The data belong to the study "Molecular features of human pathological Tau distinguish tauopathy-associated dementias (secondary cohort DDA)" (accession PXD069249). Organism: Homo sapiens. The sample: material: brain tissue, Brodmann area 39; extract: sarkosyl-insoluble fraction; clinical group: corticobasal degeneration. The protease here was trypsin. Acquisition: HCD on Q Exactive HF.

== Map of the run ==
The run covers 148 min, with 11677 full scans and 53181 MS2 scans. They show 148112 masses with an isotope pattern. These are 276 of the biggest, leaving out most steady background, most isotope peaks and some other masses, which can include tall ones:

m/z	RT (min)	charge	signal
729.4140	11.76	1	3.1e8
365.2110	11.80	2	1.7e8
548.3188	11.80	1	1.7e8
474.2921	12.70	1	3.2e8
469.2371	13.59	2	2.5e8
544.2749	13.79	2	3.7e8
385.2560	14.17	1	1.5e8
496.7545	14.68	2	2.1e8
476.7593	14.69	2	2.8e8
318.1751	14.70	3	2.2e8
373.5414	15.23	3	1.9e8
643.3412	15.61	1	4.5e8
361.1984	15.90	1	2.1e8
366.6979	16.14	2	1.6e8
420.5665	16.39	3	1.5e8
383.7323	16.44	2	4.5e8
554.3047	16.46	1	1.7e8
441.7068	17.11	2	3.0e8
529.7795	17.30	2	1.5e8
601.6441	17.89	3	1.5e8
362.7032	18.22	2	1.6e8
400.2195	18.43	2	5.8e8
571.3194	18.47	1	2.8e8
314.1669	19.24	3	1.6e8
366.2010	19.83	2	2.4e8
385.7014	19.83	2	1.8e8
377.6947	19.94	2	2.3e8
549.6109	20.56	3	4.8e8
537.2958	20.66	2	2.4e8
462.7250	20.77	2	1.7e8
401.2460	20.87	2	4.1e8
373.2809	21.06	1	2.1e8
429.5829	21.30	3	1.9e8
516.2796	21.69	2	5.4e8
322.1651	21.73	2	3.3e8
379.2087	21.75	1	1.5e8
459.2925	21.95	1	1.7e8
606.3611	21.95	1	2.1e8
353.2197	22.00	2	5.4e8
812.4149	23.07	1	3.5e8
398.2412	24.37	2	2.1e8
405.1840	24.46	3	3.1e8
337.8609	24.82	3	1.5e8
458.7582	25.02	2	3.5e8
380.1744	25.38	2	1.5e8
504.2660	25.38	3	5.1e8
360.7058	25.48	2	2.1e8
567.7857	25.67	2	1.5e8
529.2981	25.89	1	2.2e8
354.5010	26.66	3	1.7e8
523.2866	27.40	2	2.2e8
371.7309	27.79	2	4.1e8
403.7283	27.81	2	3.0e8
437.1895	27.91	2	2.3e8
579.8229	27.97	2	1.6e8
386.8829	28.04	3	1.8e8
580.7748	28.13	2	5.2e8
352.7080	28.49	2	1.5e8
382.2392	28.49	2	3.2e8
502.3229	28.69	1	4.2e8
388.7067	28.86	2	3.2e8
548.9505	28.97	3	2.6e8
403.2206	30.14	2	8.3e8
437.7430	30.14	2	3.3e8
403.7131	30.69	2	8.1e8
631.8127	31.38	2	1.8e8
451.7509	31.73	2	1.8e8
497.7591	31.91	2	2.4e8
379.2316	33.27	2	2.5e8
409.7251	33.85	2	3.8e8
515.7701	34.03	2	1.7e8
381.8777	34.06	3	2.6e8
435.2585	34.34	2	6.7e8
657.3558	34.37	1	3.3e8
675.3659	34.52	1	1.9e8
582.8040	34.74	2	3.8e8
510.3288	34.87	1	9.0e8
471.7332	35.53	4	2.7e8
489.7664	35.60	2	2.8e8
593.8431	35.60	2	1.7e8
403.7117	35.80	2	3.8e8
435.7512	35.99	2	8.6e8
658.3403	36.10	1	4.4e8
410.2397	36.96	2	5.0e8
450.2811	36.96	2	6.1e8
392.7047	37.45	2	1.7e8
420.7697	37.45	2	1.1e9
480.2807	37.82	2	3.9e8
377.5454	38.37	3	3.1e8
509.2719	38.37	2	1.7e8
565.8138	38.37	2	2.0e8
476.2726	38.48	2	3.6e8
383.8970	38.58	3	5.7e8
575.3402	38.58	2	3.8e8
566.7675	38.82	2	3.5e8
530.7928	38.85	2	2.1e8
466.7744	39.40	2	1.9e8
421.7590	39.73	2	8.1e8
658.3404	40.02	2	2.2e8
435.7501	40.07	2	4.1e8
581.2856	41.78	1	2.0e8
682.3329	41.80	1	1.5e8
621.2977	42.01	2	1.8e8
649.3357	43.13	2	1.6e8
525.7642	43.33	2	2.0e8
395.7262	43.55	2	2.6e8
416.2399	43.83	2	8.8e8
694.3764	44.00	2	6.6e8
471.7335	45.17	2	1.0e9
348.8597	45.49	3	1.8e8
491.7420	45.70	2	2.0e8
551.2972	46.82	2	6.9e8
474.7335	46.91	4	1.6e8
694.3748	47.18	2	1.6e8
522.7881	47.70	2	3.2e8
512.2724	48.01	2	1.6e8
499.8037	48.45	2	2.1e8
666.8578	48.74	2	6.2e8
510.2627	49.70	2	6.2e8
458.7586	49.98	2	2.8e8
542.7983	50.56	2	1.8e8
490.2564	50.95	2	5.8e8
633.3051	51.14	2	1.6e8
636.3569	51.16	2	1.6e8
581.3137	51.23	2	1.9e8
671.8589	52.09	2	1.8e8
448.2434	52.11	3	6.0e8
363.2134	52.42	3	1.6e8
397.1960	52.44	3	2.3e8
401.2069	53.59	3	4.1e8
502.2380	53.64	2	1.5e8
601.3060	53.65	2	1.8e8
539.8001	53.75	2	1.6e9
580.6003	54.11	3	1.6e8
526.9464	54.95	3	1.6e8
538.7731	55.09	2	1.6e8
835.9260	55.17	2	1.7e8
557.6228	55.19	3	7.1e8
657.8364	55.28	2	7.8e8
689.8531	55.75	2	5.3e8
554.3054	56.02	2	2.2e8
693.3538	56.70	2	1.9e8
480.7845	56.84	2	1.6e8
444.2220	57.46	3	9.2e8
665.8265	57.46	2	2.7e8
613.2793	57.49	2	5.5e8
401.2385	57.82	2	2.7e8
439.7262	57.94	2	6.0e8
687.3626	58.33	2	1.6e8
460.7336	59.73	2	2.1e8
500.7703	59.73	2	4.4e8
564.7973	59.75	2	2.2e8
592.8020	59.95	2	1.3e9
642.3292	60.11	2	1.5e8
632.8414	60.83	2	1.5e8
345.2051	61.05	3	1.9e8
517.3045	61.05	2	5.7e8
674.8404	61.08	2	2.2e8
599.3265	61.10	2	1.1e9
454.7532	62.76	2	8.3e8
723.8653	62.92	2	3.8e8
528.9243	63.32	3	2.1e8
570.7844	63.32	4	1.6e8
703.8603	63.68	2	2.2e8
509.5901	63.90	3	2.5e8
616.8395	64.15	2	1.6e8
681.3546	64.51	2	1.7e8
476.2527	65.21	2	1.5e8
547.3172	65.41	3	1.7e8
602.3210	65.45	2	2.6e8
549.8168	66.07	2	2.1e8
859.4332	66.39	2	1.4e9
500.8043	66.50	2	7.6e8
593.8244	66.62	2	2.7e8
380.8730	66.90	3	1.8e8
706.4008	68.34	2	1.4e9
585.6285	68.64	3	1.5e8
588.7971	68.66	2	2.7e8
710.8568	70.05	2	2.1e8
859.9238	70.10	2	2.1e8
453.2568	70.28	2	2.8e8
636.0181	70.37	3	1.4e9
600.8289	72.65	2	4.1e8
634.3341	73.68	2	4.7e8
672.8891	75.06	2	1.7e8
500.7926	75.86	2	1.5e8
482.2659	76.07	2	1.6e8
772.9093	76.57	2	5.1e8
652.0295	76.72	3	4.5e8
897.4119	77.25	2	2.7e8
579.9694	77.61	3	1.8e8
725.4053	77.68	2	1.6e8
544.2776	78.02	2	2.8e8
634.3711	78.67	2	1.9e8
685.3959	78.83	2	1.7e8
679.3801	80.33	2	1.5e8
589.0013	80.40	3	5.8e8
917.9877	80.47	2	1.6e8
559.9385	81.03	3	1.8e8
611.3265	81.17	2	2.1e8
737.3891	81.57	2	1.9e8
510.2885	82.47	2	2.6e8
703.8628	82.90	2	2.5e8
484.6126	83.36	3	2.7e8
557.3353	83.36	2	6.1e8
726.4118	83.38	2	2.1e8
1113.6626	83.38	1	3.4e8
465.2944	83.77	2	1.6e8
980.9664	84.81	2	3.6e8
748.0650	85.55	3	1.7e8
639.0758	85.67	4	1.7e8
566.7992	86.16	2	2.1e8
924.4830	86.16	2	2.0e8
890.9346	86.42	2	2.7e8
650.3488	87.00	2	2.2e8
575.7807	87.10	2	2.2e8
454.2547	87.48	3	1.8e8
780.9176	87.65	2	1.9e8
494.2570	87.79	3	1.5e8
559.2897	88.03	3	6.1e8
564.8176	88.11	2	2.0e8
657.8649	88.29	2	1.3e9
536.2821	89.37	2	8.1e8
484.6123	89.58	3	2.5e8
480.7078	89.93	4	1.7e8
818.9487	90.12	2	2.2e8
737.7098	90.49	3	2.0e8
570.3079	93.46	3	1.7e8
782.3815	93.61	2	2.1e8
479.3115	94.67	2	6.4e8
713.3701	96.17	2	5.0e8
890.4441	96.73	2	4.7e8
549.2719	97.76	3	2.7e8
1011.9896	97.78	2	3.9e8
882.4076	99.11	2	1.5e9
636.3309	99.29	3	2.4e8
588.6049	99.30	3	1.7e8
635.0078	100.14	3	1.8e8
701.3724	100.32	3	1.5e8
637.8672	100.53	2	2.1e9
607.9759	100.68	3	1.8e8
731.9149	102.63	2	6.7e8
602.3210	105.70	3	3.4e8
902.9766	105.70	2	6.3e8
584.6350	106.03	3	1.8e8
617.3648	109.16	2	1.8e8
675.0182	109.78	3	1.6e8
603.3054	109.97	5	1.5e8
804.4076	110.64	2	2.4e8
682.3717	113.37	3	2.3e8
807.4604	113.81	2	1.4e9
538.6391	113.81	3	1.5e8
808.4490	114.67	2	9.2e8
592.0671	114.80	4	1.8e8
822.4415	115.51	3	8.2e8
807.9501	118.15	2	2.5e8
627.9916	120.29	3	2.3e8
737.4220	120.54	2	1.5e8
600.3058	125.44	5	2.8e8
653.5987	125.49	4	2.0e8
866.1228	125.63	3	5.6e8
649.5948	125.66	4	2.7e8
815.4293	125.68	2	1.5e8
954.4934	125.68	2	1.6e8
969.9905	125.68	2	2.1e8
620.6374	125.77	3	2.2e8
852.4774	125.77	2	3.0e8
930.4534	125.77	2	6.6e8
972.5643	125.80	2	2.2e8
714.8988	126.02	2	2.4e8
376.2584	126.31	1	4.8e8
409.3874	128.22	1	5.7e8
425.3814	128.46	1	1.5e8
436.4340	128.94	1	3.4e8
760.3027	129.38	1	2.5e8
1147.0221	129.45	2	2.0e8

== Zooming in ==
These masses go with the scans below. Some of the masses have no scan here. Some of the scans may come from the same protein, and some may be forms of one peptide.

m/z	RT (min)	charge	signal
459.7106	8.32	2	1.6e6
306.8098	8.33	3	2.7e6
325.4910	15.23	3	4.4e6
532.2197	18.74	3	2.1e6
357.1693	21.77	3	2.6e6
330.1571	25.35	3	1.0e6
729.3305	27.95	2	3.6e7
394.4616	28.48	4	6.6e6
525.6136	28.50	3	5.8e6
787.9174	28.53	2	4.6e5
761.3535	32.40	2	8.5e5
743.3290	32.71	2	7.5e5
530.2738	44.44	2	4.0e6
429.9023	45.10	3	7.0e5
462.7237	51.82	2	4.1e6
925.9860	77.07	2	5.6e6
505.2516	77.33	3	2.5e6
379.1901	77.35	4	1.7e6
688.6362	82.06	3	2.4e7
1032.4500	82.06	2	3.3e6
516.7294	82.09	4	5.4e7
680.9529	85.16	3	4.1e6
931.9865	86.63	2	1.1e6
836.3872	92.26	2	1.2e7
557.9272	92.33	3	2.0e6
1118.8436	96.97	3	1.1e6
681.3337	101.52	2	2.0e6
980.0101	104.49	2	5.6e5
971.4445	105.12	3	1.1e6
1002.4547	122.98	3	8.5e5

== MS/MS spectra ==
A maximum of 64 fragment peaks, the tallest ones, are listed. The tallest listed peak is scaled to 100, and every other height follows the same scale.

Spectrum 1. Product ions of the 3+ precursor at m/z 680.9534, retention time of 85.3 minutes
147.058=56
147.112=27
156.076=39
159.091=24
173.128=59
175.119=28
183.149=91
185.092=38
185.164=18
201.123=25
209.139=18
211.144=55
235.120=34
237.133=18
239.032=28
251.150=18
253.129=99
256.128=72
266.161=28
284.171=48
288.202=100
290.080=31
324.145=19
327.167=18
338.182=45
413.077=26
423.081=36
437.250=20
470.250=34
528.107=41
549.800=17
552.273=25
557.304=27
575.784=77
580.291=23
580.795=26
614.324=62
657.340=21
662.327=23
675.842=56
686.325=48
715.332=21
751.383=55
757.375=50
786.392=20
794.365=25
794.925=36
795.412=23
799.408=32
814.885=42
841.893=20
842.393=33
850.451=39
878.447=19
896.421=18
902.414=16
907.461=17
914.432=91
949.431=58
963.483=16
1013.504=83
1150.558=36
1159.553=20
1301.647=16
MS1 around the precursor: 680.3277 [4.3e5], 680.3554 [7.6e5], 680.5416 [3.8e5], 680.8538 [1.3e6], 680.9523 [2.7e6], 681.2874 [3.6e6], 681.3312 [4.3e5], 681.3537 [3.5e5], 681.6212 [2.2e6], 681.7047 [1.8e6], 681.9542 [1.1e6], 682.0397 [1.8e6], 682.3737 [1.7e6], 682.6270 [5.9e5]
Ions assigned: 147.112 y1 +K | 284.171 y2 +H | 470.250 y3 +W | 686.325 y5 +SE | 799.408 y6 +I | 914.432 y7 +D | 1013.504 y8 +V | 1150.558 y9 +H | 575.784 y9^2+ | 675.842 y11^2+ +SL | 757.375 y12^2+ +Y | 814.885 y13^2+ +D | 239.032 b2 +SC[Trioxidation] | 413.077 b3 +C[Propionamide] | 528.107 b4 +D | 266.161 y2-H2O | 896.421 y7-H2O | 338.182 int. SLH | 437.250 int. SLHV | 159.091 imm(W)
Hits:
  SC[Trioxidation]C[Propionamide]DYSLHVDISEWHK, probability 0.90
Source protein: Dihydropyrimidinase-related protein 2 (DPYSL2, Q16555)

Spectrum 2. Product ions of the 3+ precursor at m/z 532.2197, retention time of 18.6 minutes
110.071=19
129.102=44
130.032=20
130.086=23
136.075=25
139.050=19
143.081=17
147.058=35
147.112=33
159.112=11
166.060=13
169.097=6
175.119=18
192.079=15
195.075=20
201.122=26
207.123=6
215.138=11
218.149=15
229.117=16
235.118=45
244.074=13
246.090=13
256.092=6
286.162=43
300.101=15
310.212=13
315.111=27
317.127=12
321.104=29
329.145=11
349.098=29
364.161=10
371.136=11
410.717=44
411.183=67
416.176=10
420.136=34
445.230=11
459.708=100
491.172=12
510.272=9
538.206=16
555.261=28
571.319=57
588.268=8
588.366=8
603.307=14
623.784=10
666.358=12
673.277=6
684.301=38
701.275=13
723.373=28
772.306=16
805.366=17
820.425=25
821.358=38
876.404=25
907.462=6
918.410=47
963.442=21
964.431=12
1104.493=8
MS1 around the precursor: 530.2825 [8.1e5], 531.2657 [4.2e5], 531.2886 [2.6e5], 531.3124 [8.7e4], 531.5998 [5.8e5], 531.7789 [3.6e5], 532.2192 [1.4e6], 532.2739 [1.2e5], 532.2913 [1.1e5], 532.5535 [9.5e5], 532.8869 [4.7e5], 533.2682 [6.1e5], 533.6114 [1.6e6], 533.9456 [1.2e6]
Ions assigned: 147.112 y1 +K | 218.149 y2 +A | 555.261 y4 +C[Propionamide]Y | 684.301 y5 +E | 821.358 y6 +H | 411.183 y6^2+ | 918.410 y7 +P | 459.708 y7^2+ | 623.784 y11^2+ | 349.098 b2 +C[Propionamide]C[Propionamide] | 420.136 b3 +A | 491.172 b4 +A | 129.102 y1-H2O | 130.086 y1-NH3 | 201.122 y2-NH3 | 147.058 a1 | 321.104 a2 | 143.081 int. AA | 207.123 int. PH-CO | 235.118 int. PH | 246.090 int. C[Propionamide]A | 317.127 int. C[Propionamide]AA | 329.145 int. AAAD | 364.161 int. PHE | 538.206 int. PHEC[Propionamide] | 772.306 int. PHEC[Propionamide]YA | 110.071 imm(H) | 136.075 imm(Y)
Hits:
  C[Propionamide]C[Propionamide]AAADPHEC[Propionamide]YAK, probability 0.99
Source protein: Albumin (ALB, P02768)

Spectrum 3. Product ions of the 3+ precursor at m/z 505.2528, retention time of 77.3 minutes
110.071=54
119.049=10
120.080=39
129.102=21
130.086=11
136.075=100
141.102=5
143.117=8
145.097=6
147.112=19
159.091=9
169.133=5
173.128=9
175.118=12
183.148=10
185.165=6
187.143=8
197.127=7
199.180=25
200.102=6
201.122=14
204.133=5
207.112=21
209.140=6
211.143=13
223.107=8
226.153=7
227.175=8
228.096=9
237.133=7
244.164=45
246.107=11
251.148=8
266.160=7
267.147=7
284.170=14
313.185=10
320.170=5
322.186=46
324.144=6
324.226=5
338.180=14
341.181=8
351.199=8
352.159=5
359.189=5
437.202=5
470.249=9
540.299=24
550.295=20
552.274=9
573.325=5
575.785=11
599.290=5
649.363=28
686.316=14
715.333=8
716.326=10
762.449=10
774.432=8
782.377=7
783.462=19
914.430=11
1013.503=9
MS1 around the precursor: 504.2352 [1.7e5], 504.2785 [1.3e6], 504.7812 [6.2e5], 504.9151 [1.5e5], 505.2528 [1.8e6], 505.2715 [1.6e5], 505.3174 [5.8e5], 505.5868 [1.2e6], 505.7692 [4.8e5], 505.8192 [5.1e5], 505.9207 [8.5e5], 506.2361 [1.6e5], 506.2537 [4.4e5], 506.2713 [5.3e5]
Compared with scan 1, this peptide measures about 527.10 Da lighter. Recurring here: scan 1's y1, y2, y3, y5, y7, y8 and y9^2+.
Ions assigned: 147.112 y1 +K | 284.170 y2 +H | 470.249 y3 +W | 599.290 y4 +E | 686.316 y5 +S | 914.430 y7 +DI | 1013.503 y8 +V | 575.785 y9^2+ +H | 715.333 b6 | 129.102 y1-H2O | 130.086 y1-NH3 | 266.160 y2-H2O | 267.147 y2-NH3 | 782.377 y6-NH3 | 223.107 a2 | 320.170 int. SLH-H2O | 338.180 int. SLH | 352.159 int. HVD | 110.071 imm(H) | 136.075 imm(Y) | 159.091 imm(W)
Hits:
  YSLHVDISEWHK, probability 0.99
Source protein: Dihydropyrimidinase-related protein 2 (DPYSL2, Q16555)

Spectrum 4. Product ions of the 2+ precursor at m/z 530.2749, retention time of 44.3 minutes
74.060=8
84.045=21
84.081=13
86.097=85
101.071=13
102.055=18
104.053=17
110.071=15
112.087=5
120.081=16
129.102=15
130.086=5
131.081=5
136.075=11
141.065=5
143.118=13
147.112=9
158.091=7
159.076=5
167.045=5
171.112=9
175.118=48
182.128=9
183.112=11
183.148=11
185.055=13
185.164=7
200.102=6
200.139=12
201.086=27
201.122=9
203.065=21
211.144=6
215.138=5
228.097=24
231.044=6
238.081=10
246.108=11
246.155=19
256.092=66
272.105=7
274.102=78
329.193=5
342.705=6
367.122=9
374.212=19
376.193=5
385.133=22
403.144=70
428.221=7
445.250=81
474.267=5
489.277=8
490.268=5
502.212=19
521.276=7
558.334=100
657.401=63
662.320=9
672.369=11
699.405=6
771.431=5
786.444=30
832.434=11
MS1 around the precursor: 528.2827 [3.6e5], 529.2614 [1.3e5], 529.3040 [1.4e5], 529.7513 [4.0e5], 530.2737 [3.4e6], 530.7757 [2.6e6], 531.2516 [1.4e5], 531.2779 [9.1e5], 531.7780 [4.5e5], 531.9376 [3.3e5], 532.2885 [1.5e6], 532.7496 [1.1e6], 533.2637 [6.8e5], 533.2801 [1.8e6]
Ions assigned: 175.118 y1 +R | 246.155 y2 +A | 374.212 y3 +Q | 445.250 y4 +A | 558.334 y5 +I | 657.401 y6 +V | 786.444 y7 +E | 203.065 b2 +[Formyl]-SS | 274.102 b3 +A | 403.144 b4 +E | 502.212 b5 +V | 158.091 y1-NH3 | 428.221 y4-NH3 | 185.055 b2-H2O | 256.092 b3-H2O | 385.133 b4-H2O | 246.108 a3 | 131.081 int. SA-CO | 141.065 int. SA-H2O | 159.076 int. SA | 200.102 int. AQ | 201.086 int. AE | 84.045 imm(E-H2O) | 86.097 imm(L/I) | 101.071 imm(Q) | 102.055 imm(E) | 112.087 imm(R-NH3)
Hits:
  [Formyl]-SSAEVIAQAR, probability 0.60
  SS[Formyl]AEVIAQAR, probability 0.15
  S[Formyl]SAEVIAQAR, probability 0.15
Source protein: Dihydropyrimidinase-related protein 2 (DPYSL2, Q16555)

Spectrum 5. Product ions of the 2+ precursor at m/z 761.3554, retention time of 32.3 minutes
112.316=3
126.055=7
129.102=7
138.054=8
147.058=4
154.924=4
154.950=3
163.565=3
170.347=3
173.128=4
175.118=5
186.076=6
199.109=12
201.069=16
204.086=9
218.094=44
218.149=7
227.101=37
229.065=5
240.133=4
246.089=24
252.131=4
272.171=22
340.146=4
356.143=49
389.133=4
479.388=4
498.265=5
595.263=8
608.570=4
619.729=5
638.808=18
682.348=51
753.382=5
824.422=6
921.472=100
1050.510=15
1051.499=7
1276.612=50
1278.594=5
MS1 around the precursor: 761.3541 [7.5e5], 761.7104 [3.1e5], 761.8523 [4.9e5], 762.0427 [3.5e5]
Ions assigned: 175.118 y1 +R | 272.171 y2 +P | 498.265 y4 +PE | 682.348 y6 +PS | 753.382 y7 +A | 824.422 y8 +A | 921.472 y9 +P | 1050.510 y10 +E | 1276.612 y12 +PE | 638.808 y12^2+ | 246.089 b2 +AC[Propionamide] | 218.094 a2 | 199.109 int. PE-CO | 227.101 int. PE | 240.133 int. PAA | 356.143 int. PEE
Hits:
  AC[Propionamide]PEEPAAPSPEPR, probability 0.99
Source protein: Kelch repeat and BTB domain-containing protein 11 (KBTBD11, O94819)

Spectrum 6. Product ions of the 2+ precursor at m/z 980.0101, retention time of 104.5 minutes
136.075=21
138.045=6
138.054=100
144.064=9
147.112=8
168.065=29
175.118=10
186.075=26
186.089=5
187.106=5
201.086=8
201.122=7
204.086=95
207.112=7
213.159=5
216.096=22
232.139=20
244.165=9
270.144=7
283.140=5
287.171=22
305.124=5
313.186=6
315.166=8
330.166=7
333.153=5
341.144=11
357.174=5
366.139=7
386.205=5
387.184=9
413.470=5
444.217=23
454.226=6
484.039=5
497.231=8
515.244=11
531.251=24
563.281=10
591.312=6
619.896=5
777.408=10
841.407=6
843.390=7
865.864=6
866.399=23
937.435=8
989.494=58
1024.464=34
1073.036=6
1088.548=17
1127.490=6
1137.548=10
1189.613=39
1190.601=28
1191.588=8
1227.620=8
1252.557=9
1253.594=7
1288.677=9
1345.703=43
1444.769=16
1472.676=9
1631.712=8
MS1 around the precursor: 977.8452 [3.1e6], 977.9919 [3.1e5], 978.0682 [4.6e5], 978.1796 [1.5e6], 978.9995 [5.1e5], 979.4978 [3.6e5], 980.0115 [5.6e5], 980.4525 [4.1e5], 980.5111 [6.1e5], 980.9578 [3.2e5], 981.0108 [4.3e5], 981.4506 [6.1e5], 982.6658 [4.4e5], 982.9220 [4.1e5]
Ions assigned: 147.112 y1 +K | 563.281 y4 +TEW | 777.408 y6 +TI | 989.494 y8 +PD | 1088.548 y9 +V | 1189.613 y10 +T | 1288.677 y11 +V | 1345.703 y12 +G | 1444.769 y13 +V | 216.096 b3 +SAG | 315.166 b4 +V | 386.205 b5 +A | 515.244 b6 +E | 444.217 y3-H2O | 497.231 b6-H2O | 287.171 a4 | 330.166 int. DTI | 357.174 int. GVAE
Hits:
  SAGVAEVGVTVPDTITEWK, probability 0.99
Source protein: Alpha-2-macroglobulin (A2M, P01023)

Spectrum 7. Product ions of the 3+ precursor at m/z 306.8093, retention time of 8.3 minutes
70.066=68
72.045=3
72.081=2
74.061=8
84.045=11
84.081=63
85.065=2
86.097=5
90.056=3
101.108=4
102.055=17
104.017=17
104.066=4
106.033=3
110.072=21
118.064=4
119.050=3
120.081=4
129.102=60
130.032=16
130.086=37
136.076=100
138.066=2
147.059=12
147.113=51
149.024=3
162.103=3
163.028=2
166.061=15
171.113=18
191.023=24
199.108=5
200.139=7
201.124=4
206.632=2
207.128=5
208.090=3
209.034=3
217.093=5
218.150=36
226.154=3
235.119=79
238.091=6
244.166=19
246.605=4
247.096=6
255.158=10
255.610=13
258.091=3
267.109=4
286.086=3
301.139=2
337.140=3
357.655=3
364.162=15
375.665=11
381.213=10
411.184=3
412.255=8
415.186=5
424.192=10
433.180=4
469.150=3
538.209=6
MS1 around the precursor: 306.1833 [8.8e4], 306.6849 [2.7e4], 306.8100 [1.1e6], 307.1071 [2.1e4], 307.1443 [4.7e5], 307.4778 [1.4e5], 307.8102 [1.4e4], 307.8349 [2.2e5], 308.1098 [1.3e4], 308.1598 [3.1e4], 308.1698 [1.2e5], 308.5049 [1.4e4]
Relative to scan 2, the neutral mass is about 676.23 Da lighter. Shared peaks include scan 2's y1, y2 and y6^2+.
Ions assigned: 147.113 y1 +K | 74.061 y1^2+ | 218.150 y2 +A | 381.213 y3 +Y | 411.184 y6^2+ +HEC[Propionamide] | 235.119 b2 +PH | 118.064 b2^2+ | 364.162 b3 +E | 538.209 b4 +C[Propionamide] | 129.102 y1-H2O | 130.086 y1-NH3 | 200.139 y2-H2O | 201.124 y2-NH3 | 267.109 int. HE | 70.066 imm(P) | 84.045 imm(E-H2O) | 84.081 imm(K-NH3) | 101.108 imm(K) | 102.055 imm(E) | 110.072 imm(H) | 136.076 imm(Y)
Hits:
  PHEC[Propionamide]YAK, probability 0.98
Source protein: Albumin (ALB, P02768)

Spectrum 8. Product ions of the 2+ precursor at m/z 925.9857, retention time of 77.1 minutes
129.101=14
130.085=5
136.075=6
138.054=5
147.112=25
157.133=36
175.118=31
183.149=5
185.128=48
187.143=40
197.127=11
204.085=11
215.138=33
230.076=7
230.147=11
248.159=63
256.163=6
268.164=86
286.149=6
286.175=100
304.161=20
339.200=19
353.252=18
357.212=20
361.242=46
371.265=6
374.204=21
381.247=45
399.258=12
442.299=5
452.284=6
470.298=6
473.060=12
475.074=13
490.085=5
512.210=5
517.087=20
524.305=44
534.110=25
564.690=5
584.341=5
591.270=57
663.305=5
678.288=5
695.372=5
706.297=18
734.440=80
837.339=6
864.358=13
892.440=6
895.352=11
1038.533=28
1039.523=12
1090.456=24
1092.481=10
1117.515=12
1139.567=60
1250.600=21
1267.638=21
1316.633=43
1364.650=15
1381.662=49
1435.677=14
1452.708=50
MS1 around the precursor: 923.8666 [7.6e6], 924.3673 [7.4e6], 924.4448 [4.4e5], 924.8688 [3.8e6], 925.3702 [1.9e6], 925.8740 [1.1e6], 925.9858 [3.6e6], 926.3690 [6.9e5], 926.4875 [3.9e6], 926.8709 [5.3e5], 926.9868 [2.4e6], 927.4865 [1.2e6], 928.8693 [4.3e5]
Ions assigned: nothing assigned
Hits: none found

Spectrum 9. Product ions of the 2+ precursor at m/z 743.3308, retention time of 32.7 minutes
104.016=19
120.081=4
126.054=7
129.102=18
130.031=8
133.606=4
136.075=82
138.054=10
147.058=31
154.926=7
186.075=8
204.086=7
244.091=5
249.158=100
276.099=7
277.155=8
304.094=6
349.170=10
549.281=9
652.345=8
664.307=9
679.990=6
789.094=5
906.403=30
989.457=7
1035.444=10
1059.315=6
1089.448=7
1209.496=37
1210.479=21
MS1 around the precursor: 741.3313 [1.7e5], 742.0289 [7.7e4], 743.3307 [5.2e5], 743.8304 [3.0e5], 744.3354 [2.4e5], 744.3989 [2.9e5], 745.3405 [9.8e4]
Ions assigned: 349.170 y3 +S[Formyl]SK | 549.281 y5 +SI | 664.307 y6 +D | 906.403 y8 +NQ | 1035.444 y9 +E | 1209.496 y10 +C[Propionamide] | 277.155 b2 +YI | 129.102 y1-H2O | 249.158 a2 | 244.091 int. EN | 276.099 int. C[Propionamide]E-CO | 304.094 int. C[Propionamide]E | 136.075 imm(Y)
Hits:
  YIC[Propionamide]ENQDSIS[Formyl]SK, probability 0.40
  YIC[Propionamide]ENQDSISS[Formyl]K, probability 0.40
Source protein: Albumin (ALB, P02768)

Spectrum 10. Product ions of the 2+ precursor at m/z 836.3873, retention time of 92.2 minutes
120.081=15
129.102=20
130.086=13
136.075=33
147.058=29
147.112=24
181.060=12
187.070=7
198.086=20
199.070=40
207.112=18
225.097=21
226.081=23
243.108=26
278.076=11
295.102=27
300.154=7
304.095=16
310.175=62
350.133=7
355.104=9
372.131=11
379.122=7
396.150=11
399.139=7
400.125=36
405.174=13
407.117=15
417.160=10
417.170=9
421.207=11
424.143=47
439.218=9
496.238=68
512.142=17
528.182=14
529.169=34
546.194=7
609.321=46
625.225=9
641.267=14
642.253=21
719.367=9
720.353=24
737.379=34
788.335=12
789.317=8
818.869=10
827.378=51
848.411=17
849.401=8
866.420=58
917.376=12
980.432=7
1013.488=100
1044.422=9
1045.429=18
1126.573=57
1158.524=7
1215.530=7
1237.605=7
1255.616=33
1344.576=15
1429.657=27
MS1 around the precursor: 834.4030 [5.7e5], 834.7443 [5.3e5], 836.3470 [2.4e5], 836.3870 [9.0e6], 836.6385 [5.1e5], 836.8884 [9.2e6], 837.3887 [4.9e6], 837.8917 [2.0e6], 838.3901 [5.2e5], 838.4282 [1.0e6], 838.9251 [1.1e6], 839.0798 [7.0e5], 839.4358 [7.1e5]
Ions assigned: 147.112 y1 +K | 310.175 y2 +Y | 439.218 y3 +E | 496.238 y4 +G | 609.321 y5 +L | 737.379 y6 +Q | 866.420 y7 +E | 1013.488 y8 +F | 1126.573 y9 +L | 1255.616 y10 +E | 1429.657 y11 +C[Propionamide] | 243.108 b2 +QN | 546.194 b4 +C[Propionamide]E | 129.102 y1-H2O | 130.086 y1-NH3 | 421.207 y3-H2O | 719.367 y6-H2O | 720.353 y6-NH3 | 848.411 y7-H2O | 849.401 y7-NH3 | 1237.605 y10-H2O | 225.097 b2-H2O | 226.081 b2-NH3 | 399.139 b3-H2O | 400.125 b3-NH3 | 528.182 b4-H2O | 529.169 b4-NH3 | 641.267 b5-H2O | 642.253 b5-NH3 | 788.335 b6-H2O | 789.317 b6-NH3 | 917.376 b7-H2O | 1045.429 b8-H2O | 1158.524 b9-H2O | 1215.530 b10-H2O | 1344.576 b11-H2O | 827.378 precursor-H2O^2+ | 187.070 int. GE | 300.154 int. LGE | 304.095 int. C[Propionamide]E | 350.133 int. GEY | 405.174 int. FEQ | 120.081 imm(F) | 136.075 imm(Y)
Hits:
  QNC[Propionamide]ELFEQLGEYK, probability 0.99
Source protein: Albumin (ALB, P02768)

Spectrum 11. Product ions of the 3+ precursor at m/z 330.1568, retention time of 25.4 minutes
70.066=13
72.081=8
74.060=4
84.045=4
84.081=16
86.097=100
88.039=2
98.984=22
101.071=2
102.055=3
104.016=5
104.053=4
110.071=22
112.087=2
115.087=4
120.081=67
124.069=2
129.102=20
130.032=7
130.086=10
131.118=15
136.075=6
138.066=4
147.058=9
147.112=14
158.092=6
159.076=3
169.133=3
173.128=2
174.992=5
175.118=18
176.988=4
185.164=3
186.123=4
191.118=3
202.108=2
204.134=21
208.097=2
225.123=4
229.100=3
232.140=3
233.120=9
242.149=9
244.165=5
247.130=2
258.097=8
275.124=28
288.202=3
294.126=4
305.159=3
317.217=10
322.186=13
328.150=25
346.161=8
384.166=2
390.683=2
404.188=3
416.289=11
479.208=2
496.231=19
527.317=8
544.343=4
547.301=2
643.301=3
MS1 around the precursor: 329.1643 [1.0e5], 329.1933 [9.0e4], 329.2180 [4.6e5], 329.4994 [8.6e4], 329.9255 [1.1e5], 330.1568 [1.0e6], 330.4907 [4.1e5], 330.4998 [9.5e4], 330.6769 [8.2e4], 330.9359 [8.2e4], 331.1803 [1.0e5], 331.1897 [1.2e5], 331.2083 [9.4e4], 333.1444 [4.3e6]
Ions assigned: 175.118 y1 +R | 322.186 y2 +F | 496.231 y3 +C[Propionamide] | 643.301 y4 +F | 275.124 b2 +HH | 138.066 b2^2+ | 346.161 b3 +A | 158.092 y1-NH3 | 305.159 y2-NH3 | 479.208 y3-NH3 | 328.150 b3-H2O | 247.130 a2 | 110.071 imm(H) | 112.087 imm(R-NH3) | 120.081 imm(F)
Hits:
  HHAFC[Propionamide]FR, probability 0.99
Source protein: Aggrecan core protein (ACAN, P16112)

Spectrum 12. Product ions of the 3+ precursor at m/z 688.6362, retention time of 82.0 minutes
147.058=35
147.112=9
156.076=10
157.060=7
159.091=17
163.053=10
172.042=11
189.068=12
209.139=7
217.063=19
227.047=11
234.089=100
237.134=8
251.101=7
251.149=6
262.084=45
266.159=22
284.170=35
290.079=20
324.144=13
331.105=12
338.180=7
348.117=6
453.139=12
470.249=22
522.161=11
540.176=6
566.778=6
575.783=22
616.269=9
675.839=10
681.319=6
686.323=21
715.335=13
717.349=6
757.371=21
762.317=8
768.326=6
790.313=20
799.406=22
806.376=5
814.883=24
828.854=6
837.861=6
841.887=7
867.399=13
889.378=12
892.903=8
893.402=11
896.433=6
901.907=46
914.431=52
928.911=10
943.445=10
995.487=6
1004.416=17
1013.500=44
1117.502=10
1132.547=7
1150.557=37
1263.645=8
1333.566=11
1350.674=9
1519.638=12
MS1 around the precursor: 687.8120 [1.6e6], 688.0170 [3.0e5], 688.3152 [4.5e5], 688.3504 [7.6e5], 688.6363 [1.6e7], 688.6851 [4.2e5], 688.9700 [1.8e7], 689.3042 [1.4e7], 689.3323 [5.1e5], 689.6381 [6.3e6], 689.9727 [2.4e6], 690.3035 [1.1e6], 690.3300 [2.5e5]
Against scan 1, this peptide measures about 23.05 Da heavier. The peaks in common include scan 1's y6, y7, y8, y9, y9^2+, y11^2+, y12^2+ and y13^2+. Shifted by that mass: that scan's b2 to 262.084.
Ions assigned: 147.112 y1 +K | 284.170 y2 +H | 470.249 y3 +W | 686.323 y5 +SE | 799.406 y6 +I | 914.431 y7 +D | 1013.500 y8 +V | 1150.557 y9 +H | 575.783 y9^2+ | 1263.645 y10 +L | 1350.674 y11 +S | 675.839 y11^2+ | 757.371 y12^2+ +Y | 814.883 y13^2+ +D | 901.907 y14^2+ +C[Propionamide] | 262.084 b2 +SC[Propionamide] | 266.159 y2-H2O | 995.487 y8-H2O | 1132.547 y9-H2O | 566.778 y9-H2O^2+ | 806.376 y13-NH3^2+ | 892.903 y14-H2O^2+ | 893.402 y14-NH3^2+ | 234.089 a2 | 209.139 int. HV-CO | 237.134 int. HV | 251.101 int. YS | 251.149 int. LH | 290.079 int. C[Propionamide]D | 324.144 int. WH | 338.180 int. SLH | 453.139 int. C[Propionamide]DY | 540.176 int. C[Propionamide]DYS | 159.091 imm(W)
Hits:
  SC[Propionamide]C[Propionamide]DYSLHVDISEWHK, probability 0.99
Source protein: Dihydropyrimidinase-related protein 2 (DPYSL2, Q16555)
Likely co-fragmented peptide: RAEDGSVIDYELIDQDAR (3+, m/z 689.00): 616.269 b6 | 715.335 b7 | 717.349 y6 | 943.445 b9

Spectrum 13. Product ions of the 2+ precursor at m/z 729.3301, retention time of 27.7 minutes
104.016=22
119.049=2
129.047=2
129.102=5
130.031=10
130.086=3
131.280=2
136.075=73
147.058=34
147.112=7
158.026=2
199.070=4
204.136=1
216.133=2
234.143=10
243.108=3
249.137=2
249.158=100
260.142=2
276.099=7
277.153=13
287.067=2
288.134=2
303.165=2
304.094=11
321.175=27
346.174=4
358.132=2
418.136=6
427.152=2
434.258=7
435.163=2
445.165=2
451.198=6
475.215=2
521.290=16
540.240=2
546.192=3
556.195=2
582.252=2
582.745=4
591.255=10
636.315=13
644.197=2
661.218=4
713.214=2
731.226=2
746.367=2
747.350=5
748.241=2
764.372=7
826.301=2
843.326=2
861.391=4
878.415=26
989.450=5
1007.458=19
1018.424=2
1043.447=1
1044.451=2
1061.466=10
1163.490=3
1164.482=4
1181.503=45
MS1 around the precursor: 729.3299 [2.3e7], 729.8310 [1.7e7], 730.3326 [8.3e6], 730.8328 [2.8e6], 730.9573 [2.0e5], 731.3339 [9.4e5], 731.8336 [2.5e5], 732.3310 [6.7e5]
Ions assigned: 147.112 y1 +K | 234.143 y2 +S | 321.175 y3 +S | 434.258 y4 +I | 521.290 y5 +S | 636.315 y6 +D | 764.372 y7 +Q | 878.415 y8 +N | 1007.458 y9 +E | 1181.503 y10 +C[Propionamide] | 591.255 y10^2+ | 277.153 b2 +YI | 451.198 b3 +C[Propionamide] | 129.102 y1-H2O | 130.086 y1-NH3 | 216.133 y2-H2O | 303.165 y3-H2O | 746.367 y7-H2O | 747.350 y7-NH3 | 861.391 y8-NH3 | 989.450 y9-H2O | 1163.490 y10-H2O | 1164.482 y10-NH3 | 582.252 y10-H2O^2+ | 582.745 y10-NH3^2+ | 249.158 a2 | 243.108 int. NQ | 260.142 int. IC[Propionamide]-CO | 276.099 int. C[Propionamide]E-CO | 288.134 int. IC[Propionamide] | 304.094 int. C[Propionamide]E | 358.132 int. NQD | 418.136 int. C[Propionamide]EN | 445.165 int. NQDS | 546.192 int. C[Propionamide]ENQ | 136.075 imm(Y)
Hits:
  YIC[Propionamide]ENQDSISSK, probability 0.99
Source protein: Albumin (ALB, P02768)

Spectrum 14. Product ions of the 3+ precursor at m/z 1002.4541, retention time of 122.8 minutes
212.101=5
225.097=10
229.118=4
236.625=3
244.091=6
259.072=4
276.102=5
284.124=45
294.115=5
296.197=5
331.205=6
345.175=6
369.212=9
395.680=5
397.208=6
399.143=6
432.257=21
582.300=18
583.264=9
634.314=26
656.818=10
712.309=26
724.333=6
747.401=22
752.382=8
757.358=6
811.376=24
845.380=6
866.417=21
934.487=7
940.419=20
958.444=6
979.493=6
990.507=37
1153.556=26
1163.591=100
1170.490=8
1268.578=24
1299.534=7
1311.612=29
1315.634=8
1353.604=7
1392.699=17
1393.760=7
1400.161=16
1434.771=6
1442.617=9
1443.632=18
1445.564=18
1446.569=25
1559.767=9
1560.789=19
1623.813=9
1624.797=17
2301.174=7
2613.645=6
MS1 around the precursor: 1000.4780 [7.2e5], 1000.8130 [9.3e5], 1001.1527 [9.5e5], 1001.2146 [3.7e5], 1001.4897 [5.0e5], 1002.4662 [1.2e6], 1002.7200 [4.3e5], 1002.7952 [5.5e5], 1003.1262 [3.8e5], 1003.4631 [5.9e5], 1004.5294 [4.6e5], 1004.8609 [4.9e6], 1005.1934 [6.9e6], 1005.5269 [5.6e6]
Ions assigned: 866.417 y8 | 979.493 y9 +L | 1163.591 y11 +PS | 582.300 y11^2+ | 1559.767 y15 | 225.097 b2 +SH | 399.143 b3 +C[Propionamide] | 583.264 b5 +IA | 712.309 b6 +E | 811.376 b7 +V | 940.419 b8 +E | 1170.490 b10 +N[Deamidated]D | 1299.534 b11 +E | 1446.569 b12 +M[Oxidation] | 345.175 y3-H2O | 284.124 int. PAD | 369.212 int. PSLA | 397.208 int. PADL
Hits:
  SHC[Propionamide]IAEVEN[Deamidated]DEM[Oxidation]PADLPSLAADFVESK, probability 0.55
  SHC[Propionamide]IAEVENDEM[Oxidation]PADLPSLAADFVESK via the M+1 peak, probability 0.25
Source protein: Albumin (ALB, P02768), if the peptide is right

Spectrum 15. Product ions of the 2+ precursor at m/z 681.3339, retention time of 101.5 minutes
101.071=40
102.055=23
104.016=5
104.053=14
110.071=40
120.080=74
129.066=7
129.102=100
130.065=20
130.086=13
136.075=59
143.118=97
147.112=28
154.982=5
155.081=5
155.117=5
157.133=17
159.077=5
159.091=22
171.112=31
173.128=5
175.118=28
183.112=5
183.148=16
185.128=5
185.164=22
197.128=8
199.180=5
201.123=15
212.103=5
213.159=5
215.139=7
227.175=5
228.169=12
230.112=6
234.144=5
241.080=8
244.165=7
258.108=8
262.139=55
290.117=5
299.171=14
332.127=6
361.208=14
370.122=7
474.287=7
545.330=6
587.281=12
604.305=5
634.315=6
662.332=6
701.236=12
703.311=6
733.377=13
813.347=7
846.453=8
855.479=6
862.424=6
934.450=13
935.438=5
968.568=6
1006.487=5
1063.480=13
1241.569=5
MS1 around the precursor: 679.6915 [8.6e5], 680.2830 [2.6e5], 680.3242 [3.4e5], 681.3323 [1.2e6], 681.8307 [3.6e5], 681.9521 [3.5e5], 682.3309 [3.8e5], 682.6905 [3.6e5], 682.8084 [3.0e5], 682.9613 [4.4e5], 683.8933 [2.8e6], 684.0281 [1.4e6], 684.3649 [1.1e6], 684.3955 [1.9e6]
Ions assigned: 262.139 y2 +KD | 361.208 y3 +V | 474.287 y4 +L | 545.330 y5 +A | 934.450 y8 +EME | 1063.480 y9 +E | 171.112 b2 +GI | 299.171 b3 +Q | 587.281 y10-H2O^2+ | 143.118 a2 | 332.127 int. MEA | 101.071 imm(Q) | 102.055 imm(E) | 104.053 imm(M)
Hits:
  GIQEEMEALVKD, probability 0.99
Source protein: Dihydropyrimidinase-related protein 2 (DPYSL2, Q16555)

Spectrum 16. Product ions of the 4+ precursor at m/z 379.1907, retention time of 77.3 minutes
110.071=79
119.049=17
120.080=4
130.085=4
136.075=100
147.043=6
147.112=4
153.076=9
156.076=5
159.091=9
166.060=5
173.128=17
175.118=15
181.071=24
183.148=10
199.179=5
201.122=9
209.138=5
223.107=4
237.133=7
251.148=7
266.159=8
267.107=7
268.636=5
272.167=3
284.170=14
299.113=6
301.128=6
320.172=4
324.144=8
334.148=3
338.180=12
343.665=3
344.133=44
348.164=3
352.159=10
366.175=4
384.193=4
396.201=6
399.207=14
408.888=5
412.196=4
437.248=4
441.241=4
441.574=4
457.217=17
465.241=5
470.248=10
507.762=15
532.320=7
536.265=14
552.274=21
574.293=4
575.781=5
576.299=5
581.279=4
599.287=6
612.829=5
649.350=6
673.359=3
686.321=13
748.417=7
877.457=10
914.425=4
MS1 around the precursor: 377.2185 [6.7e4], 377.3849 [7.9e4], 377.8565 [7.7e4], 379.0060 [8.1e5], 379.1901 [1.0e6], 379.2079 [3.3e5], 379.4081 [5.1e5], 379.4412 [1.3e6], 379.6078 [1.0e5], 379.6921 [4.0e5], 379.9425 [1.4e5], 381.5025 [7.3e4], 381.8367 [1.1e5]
The same neutral mass as scan 3, in a different charge state and at about the same time. The peaks in common include scan 3's y1, y2, y3, y4, y5, y7 and y9^2+.
Ions assigned: 147.112 y1 +K | 284.170 y2 +H | 470.248 y3 +W | 599.287 y4 +E | 686.321 y5 +S | 343.665 y5^2+ | 914.425 y7 +DI | 575.781 y9^2+ +HV | 384.193 y9^3+ | 130.085 y1-NH3 | 266.159 y2-H2O | 581.279 y4-H2O | 223.107 a2 | 320.172 int. SLH-H2O | 338.180 int. SLH | 352.159 int. HVD | 437.248 int. SLHV | 465.241 int. LHVD | 110.071 imm(H) | 136.075 imm(Y) | 159.091 imm(W)
Hits:
  YSLHVDISEWHK, probability 0.98
Source protein: Dihydropyrimidinase-related protein 2 (DPYSL2, Q16555)

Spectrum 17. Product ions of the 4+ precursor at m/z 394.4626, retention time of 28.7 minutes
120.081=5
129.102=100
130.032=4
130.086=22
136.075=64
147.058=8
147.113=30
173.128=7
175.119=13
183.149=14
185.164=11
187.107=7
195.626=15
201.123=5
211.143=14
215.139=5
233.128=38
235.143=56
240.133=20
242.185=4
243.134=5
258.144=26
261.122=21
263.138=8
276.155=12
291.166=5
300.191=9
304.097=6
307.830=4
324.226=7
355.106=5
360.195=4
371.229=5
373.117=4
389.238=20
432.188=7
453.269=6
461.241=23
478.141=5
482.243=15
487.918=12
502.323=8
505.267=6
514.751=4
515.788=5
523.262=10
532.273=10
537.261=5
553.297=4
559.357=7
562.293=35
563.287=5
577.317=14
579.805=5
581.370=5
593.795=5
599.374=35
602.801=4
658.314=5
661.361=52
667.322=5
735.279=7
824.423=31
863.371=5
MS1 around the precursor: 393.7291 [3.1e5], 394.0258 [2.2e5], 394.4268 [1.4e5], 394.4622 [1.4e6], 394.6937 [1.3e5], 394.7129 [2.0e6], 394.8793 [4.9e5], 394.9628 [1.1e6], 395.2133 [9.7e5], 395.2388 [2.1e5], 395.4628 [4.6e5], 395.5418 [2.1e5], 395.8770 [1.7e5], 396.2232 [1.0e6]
Ions assigned: 147.113 y1 +K | 276.155 y2 +E | 389.238 y3 +L | 502.323 y4 +L | 599.374 y5 +P | 300.191 y5^2+ | 515.788 y8^2+ +C[Propionamide]EK | 602.801 y9^2+ +C[Propionamide] | 667.322 y10^2+ +E | 487.918 y11^3+ +K | 242.185 b2 +LK | 371.229 b3 +E | 537.261 b8^2+ | 593.795 b9^2+ +L | 129.102 y1-H2O | 130.086 y1-NH3 | 258.144 y2-H2O | 581.370 y5-H2O | 658.314 y10-H2O^2+ | 324.226 int. PLL | 432.188 int. KEC[Propionamide] | 453.269 int. PLLE | 478.141 int. EC[Propionamide]C[Propionamide]
Hits:
  LKEC[Propionamide]C[Propionamide]EKPLLEK, probability 0.99
Source protein: Albumin (ALB, P02768)

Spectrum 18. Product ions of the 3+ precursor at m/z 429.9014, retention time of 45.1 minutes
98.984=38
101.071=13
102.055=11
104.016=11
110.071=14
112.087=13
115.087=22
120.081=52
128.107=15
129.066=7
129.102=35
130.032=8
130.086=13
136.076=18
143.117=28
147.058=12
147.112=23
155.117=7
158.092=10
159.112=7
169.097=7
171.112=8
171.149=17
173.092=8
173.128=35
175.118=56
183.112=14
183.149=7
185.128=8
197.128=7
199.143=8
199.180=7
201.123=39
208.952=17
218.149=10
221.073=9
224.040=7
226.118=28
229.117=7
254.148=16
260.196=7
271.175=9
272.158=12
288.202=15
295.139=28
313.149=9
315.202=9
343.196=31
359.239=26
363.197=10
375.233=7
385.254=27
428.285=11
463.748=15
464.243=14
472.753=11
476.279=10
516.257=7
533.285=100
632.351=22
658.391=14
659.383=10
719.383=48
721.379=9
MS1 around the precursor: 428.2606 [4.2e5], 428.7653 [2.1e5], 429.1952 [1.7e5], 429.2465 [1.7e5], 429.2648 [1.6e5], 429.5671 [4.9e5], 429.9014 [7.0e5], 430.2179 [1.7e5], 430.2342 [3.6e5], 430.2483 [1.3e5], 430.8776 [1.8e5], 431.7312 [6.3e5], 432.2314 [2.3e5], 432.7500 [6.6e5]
Ions assigned: 175.118 y1 +R | 288.202 y2 +L | 359.239 y3 +A | 533.285 y4 +C[Propionamide] | 632.351 y5 +V | 719.383 y6 +S | 472.753 y8^2+ +PQ | 201.123 b2 +VT | 272.158 b3 +A | 343.196 b4 +A | 158.092 y1-NH3 | 271.175 y2-NH3 | 516.257 y4-NH3 | 463.748 y8-H2O^2+ | 183.112 b2-H2O | 254.148 b3-H2O | 173.128 a2 | 315.202 a4 | 169.097 int. AP | 173.092 int. TA | 185.128 int. AL | 226.118 int. PQ | 295.139 int. PQS-H2O | 313.149 int. PQS | 101.071 imm(Q) | 112.087 imm(R-NH3)
Hits:
  VTAAPQSVC[Propionamide]ALR via the M+1 peak, probability 0.99
Source protein: Alpha-2-macroglobulin (A2M, P01023)

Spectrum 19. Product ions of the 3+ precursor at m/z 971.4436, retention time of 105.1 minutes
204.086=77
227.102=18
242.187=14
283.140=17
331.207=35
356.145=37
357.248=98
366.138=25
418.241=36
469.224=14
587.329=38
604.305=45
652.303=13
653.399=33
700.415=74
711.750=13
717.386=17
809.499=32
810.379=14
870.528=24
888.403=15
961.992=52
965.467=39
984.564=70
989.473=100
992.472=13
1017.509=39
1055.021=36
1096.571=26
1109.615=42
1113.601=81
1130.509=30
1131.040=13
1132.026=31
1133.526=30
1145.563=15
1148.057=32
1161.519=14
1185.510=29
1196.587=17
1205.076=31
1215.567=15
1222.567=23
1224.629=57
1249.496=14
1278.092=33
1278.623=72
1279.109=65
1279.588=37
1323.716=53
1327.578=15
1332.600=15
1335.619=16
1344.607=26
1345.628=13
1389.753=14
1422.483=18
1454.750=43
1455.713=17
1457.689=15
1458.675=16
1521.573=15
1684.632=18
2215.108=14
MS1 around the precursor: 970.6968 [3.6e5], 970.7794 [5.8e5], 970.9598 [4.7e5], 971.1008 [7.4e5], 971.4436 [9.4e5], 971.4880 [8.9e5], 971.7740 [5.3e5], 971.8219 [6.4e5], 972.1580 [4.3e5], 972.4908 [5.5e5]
Ions assigned: 652.303 y5 | 810.379 y7 +AS | 1249.496 y10 +YEM[Oxidation] | 1161.519 b12 | 1185.510 y10-CH4SO | 888.403 b9-H2O
Hits:
  SVHFGGFSSPGTPGQAFYEM[Oxidation]ASFSENR via the M+2 peak, probability 0.55
Source protein: 1-phosphatidylinositol 4,5-bisphosphate phosphodiesterase delta-1 (PLCD1, P51178), if the peptide is right

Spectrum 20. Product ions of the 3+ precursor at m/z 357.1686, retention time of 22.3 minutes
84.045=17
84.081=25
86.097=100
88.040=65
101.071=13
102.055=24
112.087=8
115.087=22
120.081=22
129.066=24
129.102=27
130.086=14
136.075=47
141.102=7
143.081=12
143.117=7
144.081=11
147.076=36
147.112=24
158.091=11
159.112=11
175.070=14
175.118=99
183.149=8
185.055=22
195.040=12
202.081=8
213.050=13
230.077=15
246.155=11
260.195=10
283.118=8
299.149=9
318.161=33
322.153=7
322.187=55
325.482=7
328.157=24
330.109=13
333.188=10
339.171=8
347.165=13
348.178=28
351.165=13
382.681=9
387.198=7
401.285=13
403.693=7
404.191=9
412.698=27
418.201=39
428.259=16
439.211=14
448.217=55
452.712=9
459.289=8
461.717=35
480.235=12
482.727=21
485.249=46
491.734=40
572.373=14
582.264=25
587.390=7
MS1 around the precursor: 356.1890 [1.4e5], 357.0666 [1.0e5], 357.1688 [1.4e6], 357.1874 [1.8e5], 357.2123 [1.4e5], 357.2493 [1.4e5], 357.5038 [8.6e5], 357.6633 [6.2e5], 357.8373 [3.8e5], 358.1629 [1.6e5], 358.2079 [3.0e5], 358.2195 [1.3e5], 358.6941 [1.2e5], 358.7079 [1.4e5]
Ions assigned: 175.118 y1 +R | 246.155 y2 +A | 412.698 y7^2+ | 448.217 y8^2+ +A | 299.149 y8^3+ | 491.734 y9^2+ +S | 328.157 y9^3+ | 175.070 b2 +SS | 158.091 y1-NH3 | 403.693 y7-H2O^2+ | 439.211 y8-H2O^2+ | 482.727 y9-H2O^2+ | 147.076 a2 | 351.165 precursor-H2O^3+ | 84.045 imm(Q-NH3) | 86.097 imm(L/I) | 101.071 imm(Q) | 112.087 imm(R-NH3)
Hits:
  SSAEVIAQAR + a calcium ion in place of two protons (+37.947 Da) (site open), probability 0.90
Source protein: Dihydropyrimidinase-related protein 2 (DPYSL2, Q16555)

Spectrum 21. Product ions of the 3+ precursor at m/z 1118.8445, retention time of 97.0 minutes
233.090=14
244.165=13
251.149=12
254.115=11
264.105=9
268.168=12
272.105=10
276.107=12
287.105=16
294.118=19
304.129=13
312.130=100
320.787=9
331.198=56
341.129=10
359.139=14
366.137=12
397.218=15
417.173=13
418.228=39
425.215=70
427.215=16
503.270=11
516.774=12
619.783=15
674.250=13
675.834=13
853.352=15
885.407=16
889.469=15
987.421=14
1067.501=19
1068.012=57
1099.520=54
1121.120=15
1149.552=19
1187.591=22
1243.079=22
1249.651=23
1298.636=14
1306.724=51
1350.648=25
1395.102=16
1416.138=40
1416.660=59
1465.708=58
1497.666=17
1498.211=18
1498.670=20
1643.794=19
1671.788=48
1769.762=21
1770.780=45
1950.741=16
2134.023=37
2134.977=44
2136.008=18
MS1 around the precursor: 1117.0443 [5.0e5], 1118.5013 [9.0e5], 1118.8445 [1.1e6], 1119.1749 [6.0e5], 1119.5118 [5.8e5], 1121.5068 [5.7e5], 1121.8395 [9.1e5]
Ions assigned: 331.198 y3 +PSK | 418.228 y4 +S | 1249.651 y11 | 1099.520 y19^2+ | 1416.138 y24^2+ | 1497.666 y25^2+ +Y | 359.139 b3 +SPC[Propionamide] | 341.129 b3-H2O
Hits:
  SPC[Propionamide]YGYQWVSEEHEEAHHTAYLVFSPSK via the M+2 peak, probability 0.60
Source protein: Alpha-2-macroglobulin (A2M, P01023), if the peptide is right

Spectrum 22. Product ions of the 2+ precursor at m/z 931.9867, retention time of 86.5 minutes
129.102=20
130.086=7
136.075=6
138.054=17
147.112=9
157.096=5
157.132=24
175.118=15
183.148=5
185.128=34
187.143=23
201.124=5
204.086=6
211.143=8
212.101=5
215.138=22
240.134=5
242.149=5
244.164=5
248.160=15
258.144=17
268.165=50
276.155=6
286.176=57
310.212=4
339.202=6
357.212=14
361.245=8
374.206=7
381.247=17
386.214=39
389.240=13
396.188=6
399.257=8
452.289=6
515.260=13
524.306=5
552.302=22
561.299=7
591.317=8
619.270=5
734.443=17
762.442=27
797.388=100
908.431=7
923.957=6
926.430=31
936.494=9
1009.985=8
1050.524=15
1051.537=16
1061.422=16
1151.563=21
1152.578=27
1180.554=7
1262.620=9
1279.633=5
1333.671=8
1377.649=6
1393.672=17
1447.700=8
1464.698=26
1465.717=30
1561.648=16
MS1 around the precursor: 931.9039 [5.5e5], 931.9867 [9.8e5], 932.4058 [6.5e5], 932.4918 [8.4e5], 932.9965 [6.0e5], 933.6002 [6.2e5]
Ions assigned: 147.112 y1 +K | 276.155 y2 +T[Formyl] | 389.240 y3 +I | 552.302 y4 +Y | 762.442 y6 +PL | 936.494 y7 +C[Propionamide] | 1050.524 y8 +N | 1151.563 y9 +T | 1279.633 y10 +Q | 1393.672 y11 +N | 1464.698 y12 +A | 185.128 b2 +AI | 286.176 b3 +T | 399.257 b4 +I | 129.102 y1-H2O | 130.086 y1-NH3 | 258.144 y2-H2O | 1262.620 y10-NH3 | 1447.700 y12-NH3 | 268.165 b3-H2O | 381.247 b4-H2O | 452.289 b5-H2O | 157.132 a2 | 183.148 int. PL-CO | 187.143 int. IT-CO | 211.143 int. PL | 215.138 int. IT | 374.206 int. PLY | 136.075 imm(Y)
Hits:
  AITIANQTNC[Propionamide]PLYIT[Formyl]K, probability 0.90
Source protein: Dihydropyrimidinase-related protein 2 (DPYSL2, Q16555)

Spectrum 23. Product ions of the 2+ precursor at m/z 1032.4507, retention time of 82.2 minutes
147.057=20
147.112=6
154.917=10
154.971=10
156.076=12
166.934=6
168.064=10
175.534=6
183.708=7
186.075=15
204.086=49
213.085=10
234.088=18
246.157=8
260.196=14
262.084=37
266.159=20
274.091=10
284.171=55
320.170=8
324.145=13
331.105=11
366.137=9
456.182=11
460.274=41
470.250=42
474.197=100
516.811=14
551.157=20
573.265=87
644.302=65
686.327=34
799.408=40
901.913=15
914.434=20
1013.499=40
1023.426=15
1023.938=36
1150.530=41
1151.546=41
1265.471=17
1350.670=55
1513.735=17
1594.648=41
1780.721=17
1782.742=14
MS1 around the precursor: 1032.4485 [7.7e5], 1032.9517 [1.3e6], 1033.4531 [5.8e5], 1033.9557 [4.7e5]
Same neutral mass as scan 12, in a different charge state and at about the same time. Recurring here: that scan's y2, y3, y5, y6, y7, y8, y11 and y14^2+.
Ions assigned: 147.112 y1 +K | 284.171 y2 +H | 470.250 y3 +W | 686.327 y5 +SE | 799.408 y6 +I | 914.434 y7 +D | 1013.499 y8 +V | 1350.670 y11 +SLH | 1513.735 y12 +Y | 901.913 y14^2+ +C[Propionamide]D | 262.084 b2 +SC[Propionamide] | 551.157 b4 +C[Propionamide]D | 1265.471 b10 | 1594.648 b13 +ISE | 1780.721 b14 +W | 266.159 y2-H2O | 234.088 a2 | 1023.938 precursor-NH3^2+ | 324.145 int. WH
Hits:
  SC[Propionamide]C[Propionamide]DYSLHVDISEWHK, probability 0.99
Source protein: Dihydropyrimidinase-related protein 2 (DPYSL2, Q16555)

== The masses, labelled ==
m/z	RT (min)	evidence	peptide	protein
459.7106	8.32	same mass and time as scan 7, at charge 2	PHEC[Propionamide]YAK	ALB
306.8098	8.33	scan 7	PHEC[Propionamide]YAK	ALB
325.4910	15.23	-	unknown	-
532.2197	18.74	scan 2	C[Propionamide]C[Propionamide]AAADPHEC[Propionamide]YAK	ALB
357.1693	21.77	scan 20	SSAEVIAQAR with a calcium ion in place of two protons (+37.947 Da); the site is not settled	DPYSL2
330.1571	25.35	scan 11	HHAFC[Propionamide]FR	ACAN
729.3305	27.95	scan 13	YIC[Propionamide]ENQDSISSK	ALB
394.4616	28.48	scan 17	LKEC[Propionamide]C[Propionamide]EKPLLEK	ALB
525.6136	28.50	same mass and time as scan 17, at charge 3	LKEC[Propionamide]C[Propionamide]EKPLLEK	ALB
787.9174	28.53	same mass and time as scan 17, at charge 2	LKEC[Propionamide]C[Propionamide]EKPLLEK	ALB
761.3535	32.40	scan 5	AC[Propionamide]PEEPAAPSPEPR	KBTBD11
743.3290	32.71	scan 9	YIC[Propionamide]ENQDSIS[Formyl]SK (site uncertain)	ALB
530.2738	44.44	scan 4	[Formyl]-SSAEVIAQAR (site uncertain)	DPYSL2
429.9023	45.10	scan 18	VTAAPQSVC[Propionamide]ALR via the M+1 peak	A2M
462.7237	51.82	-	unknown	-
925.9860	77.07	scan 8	unknown	-
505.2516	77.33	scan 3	YSLHVDISEWHK	DPYSL2
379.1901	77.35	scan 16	YSLHVDISEWHK	DPYSL2
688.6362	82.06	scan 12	SC[Propionamide]C[Propionamide]DYSLHVDISEWHK	DPYSL2
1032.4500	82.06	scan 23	SC[Propionamide]C[Propionamide]DYSLHVDISEWHK	DPYSL2
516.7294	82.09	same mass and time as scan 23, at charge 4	SC[Propionamide]C[Propionamide]DYSLHVDISEWHK	DPYSL2
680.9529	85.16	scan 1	SC[Trioxidation]C[Propionamide]DYSLHVDISEWHK	DPYSL2
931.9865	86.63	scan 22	AITIANQTNC[Propionamide]PLYIT[Formyl]K	DPYSL2
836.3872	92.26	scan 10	QNC[Propionamide]ELFEQLGEYK	ALB
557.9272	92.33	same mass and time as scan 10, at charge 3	QNC[Propionamide]ELFEQLGEYK	ALB
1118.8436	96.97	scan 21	SPC[Propionamide]YGYQWVSEEHEEAHHTAYLVFSPSK via the M+2 peak (uncertain)	A2M, if the peptide is right
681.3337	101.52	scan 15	GIQEEMEALVKD	DPYSL2
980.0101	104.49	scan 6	SAGVAEVGVTVPDTITEWK	A2M
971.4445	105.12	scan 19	SVHFGGFSSPGTPGQAFYEM[Oxidation]ASFSENR via the M+2 peak (uncertain)	PLCD1, if the peptide is right
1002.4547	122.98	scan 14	SHC[Propionamide]IAEVEN[Deamidated]DEM[Oxidation]PADLPSLAADFVESK (uncertain)	ALB, if the peptide is right

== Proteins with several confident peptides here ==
- Scans 1, 3, 4, 12, 15, 16, 20, 22 and 23: 5 peptides of Dihydropyrimidinase-related protein 2 (DPYSL2, Q16555). These scans cover residues 131-158, 239-254 and 259-268 of its 572 residues.
- Scans 2, 7, 9, 10, 13 and 17: 5 peptides of Albumin (ALB, P02768). These scans cover residues 287-310, 384-396 and 414-426 of its 609 residues. Scan 14 may belong here too.
- Scans 6 and 18: 2 peptides of Alpha-2-macroglobulin (A2M, P01023). These scans cover residues 587-598 and 748-766 of its 1474 residues. Scan 21 may belong here too.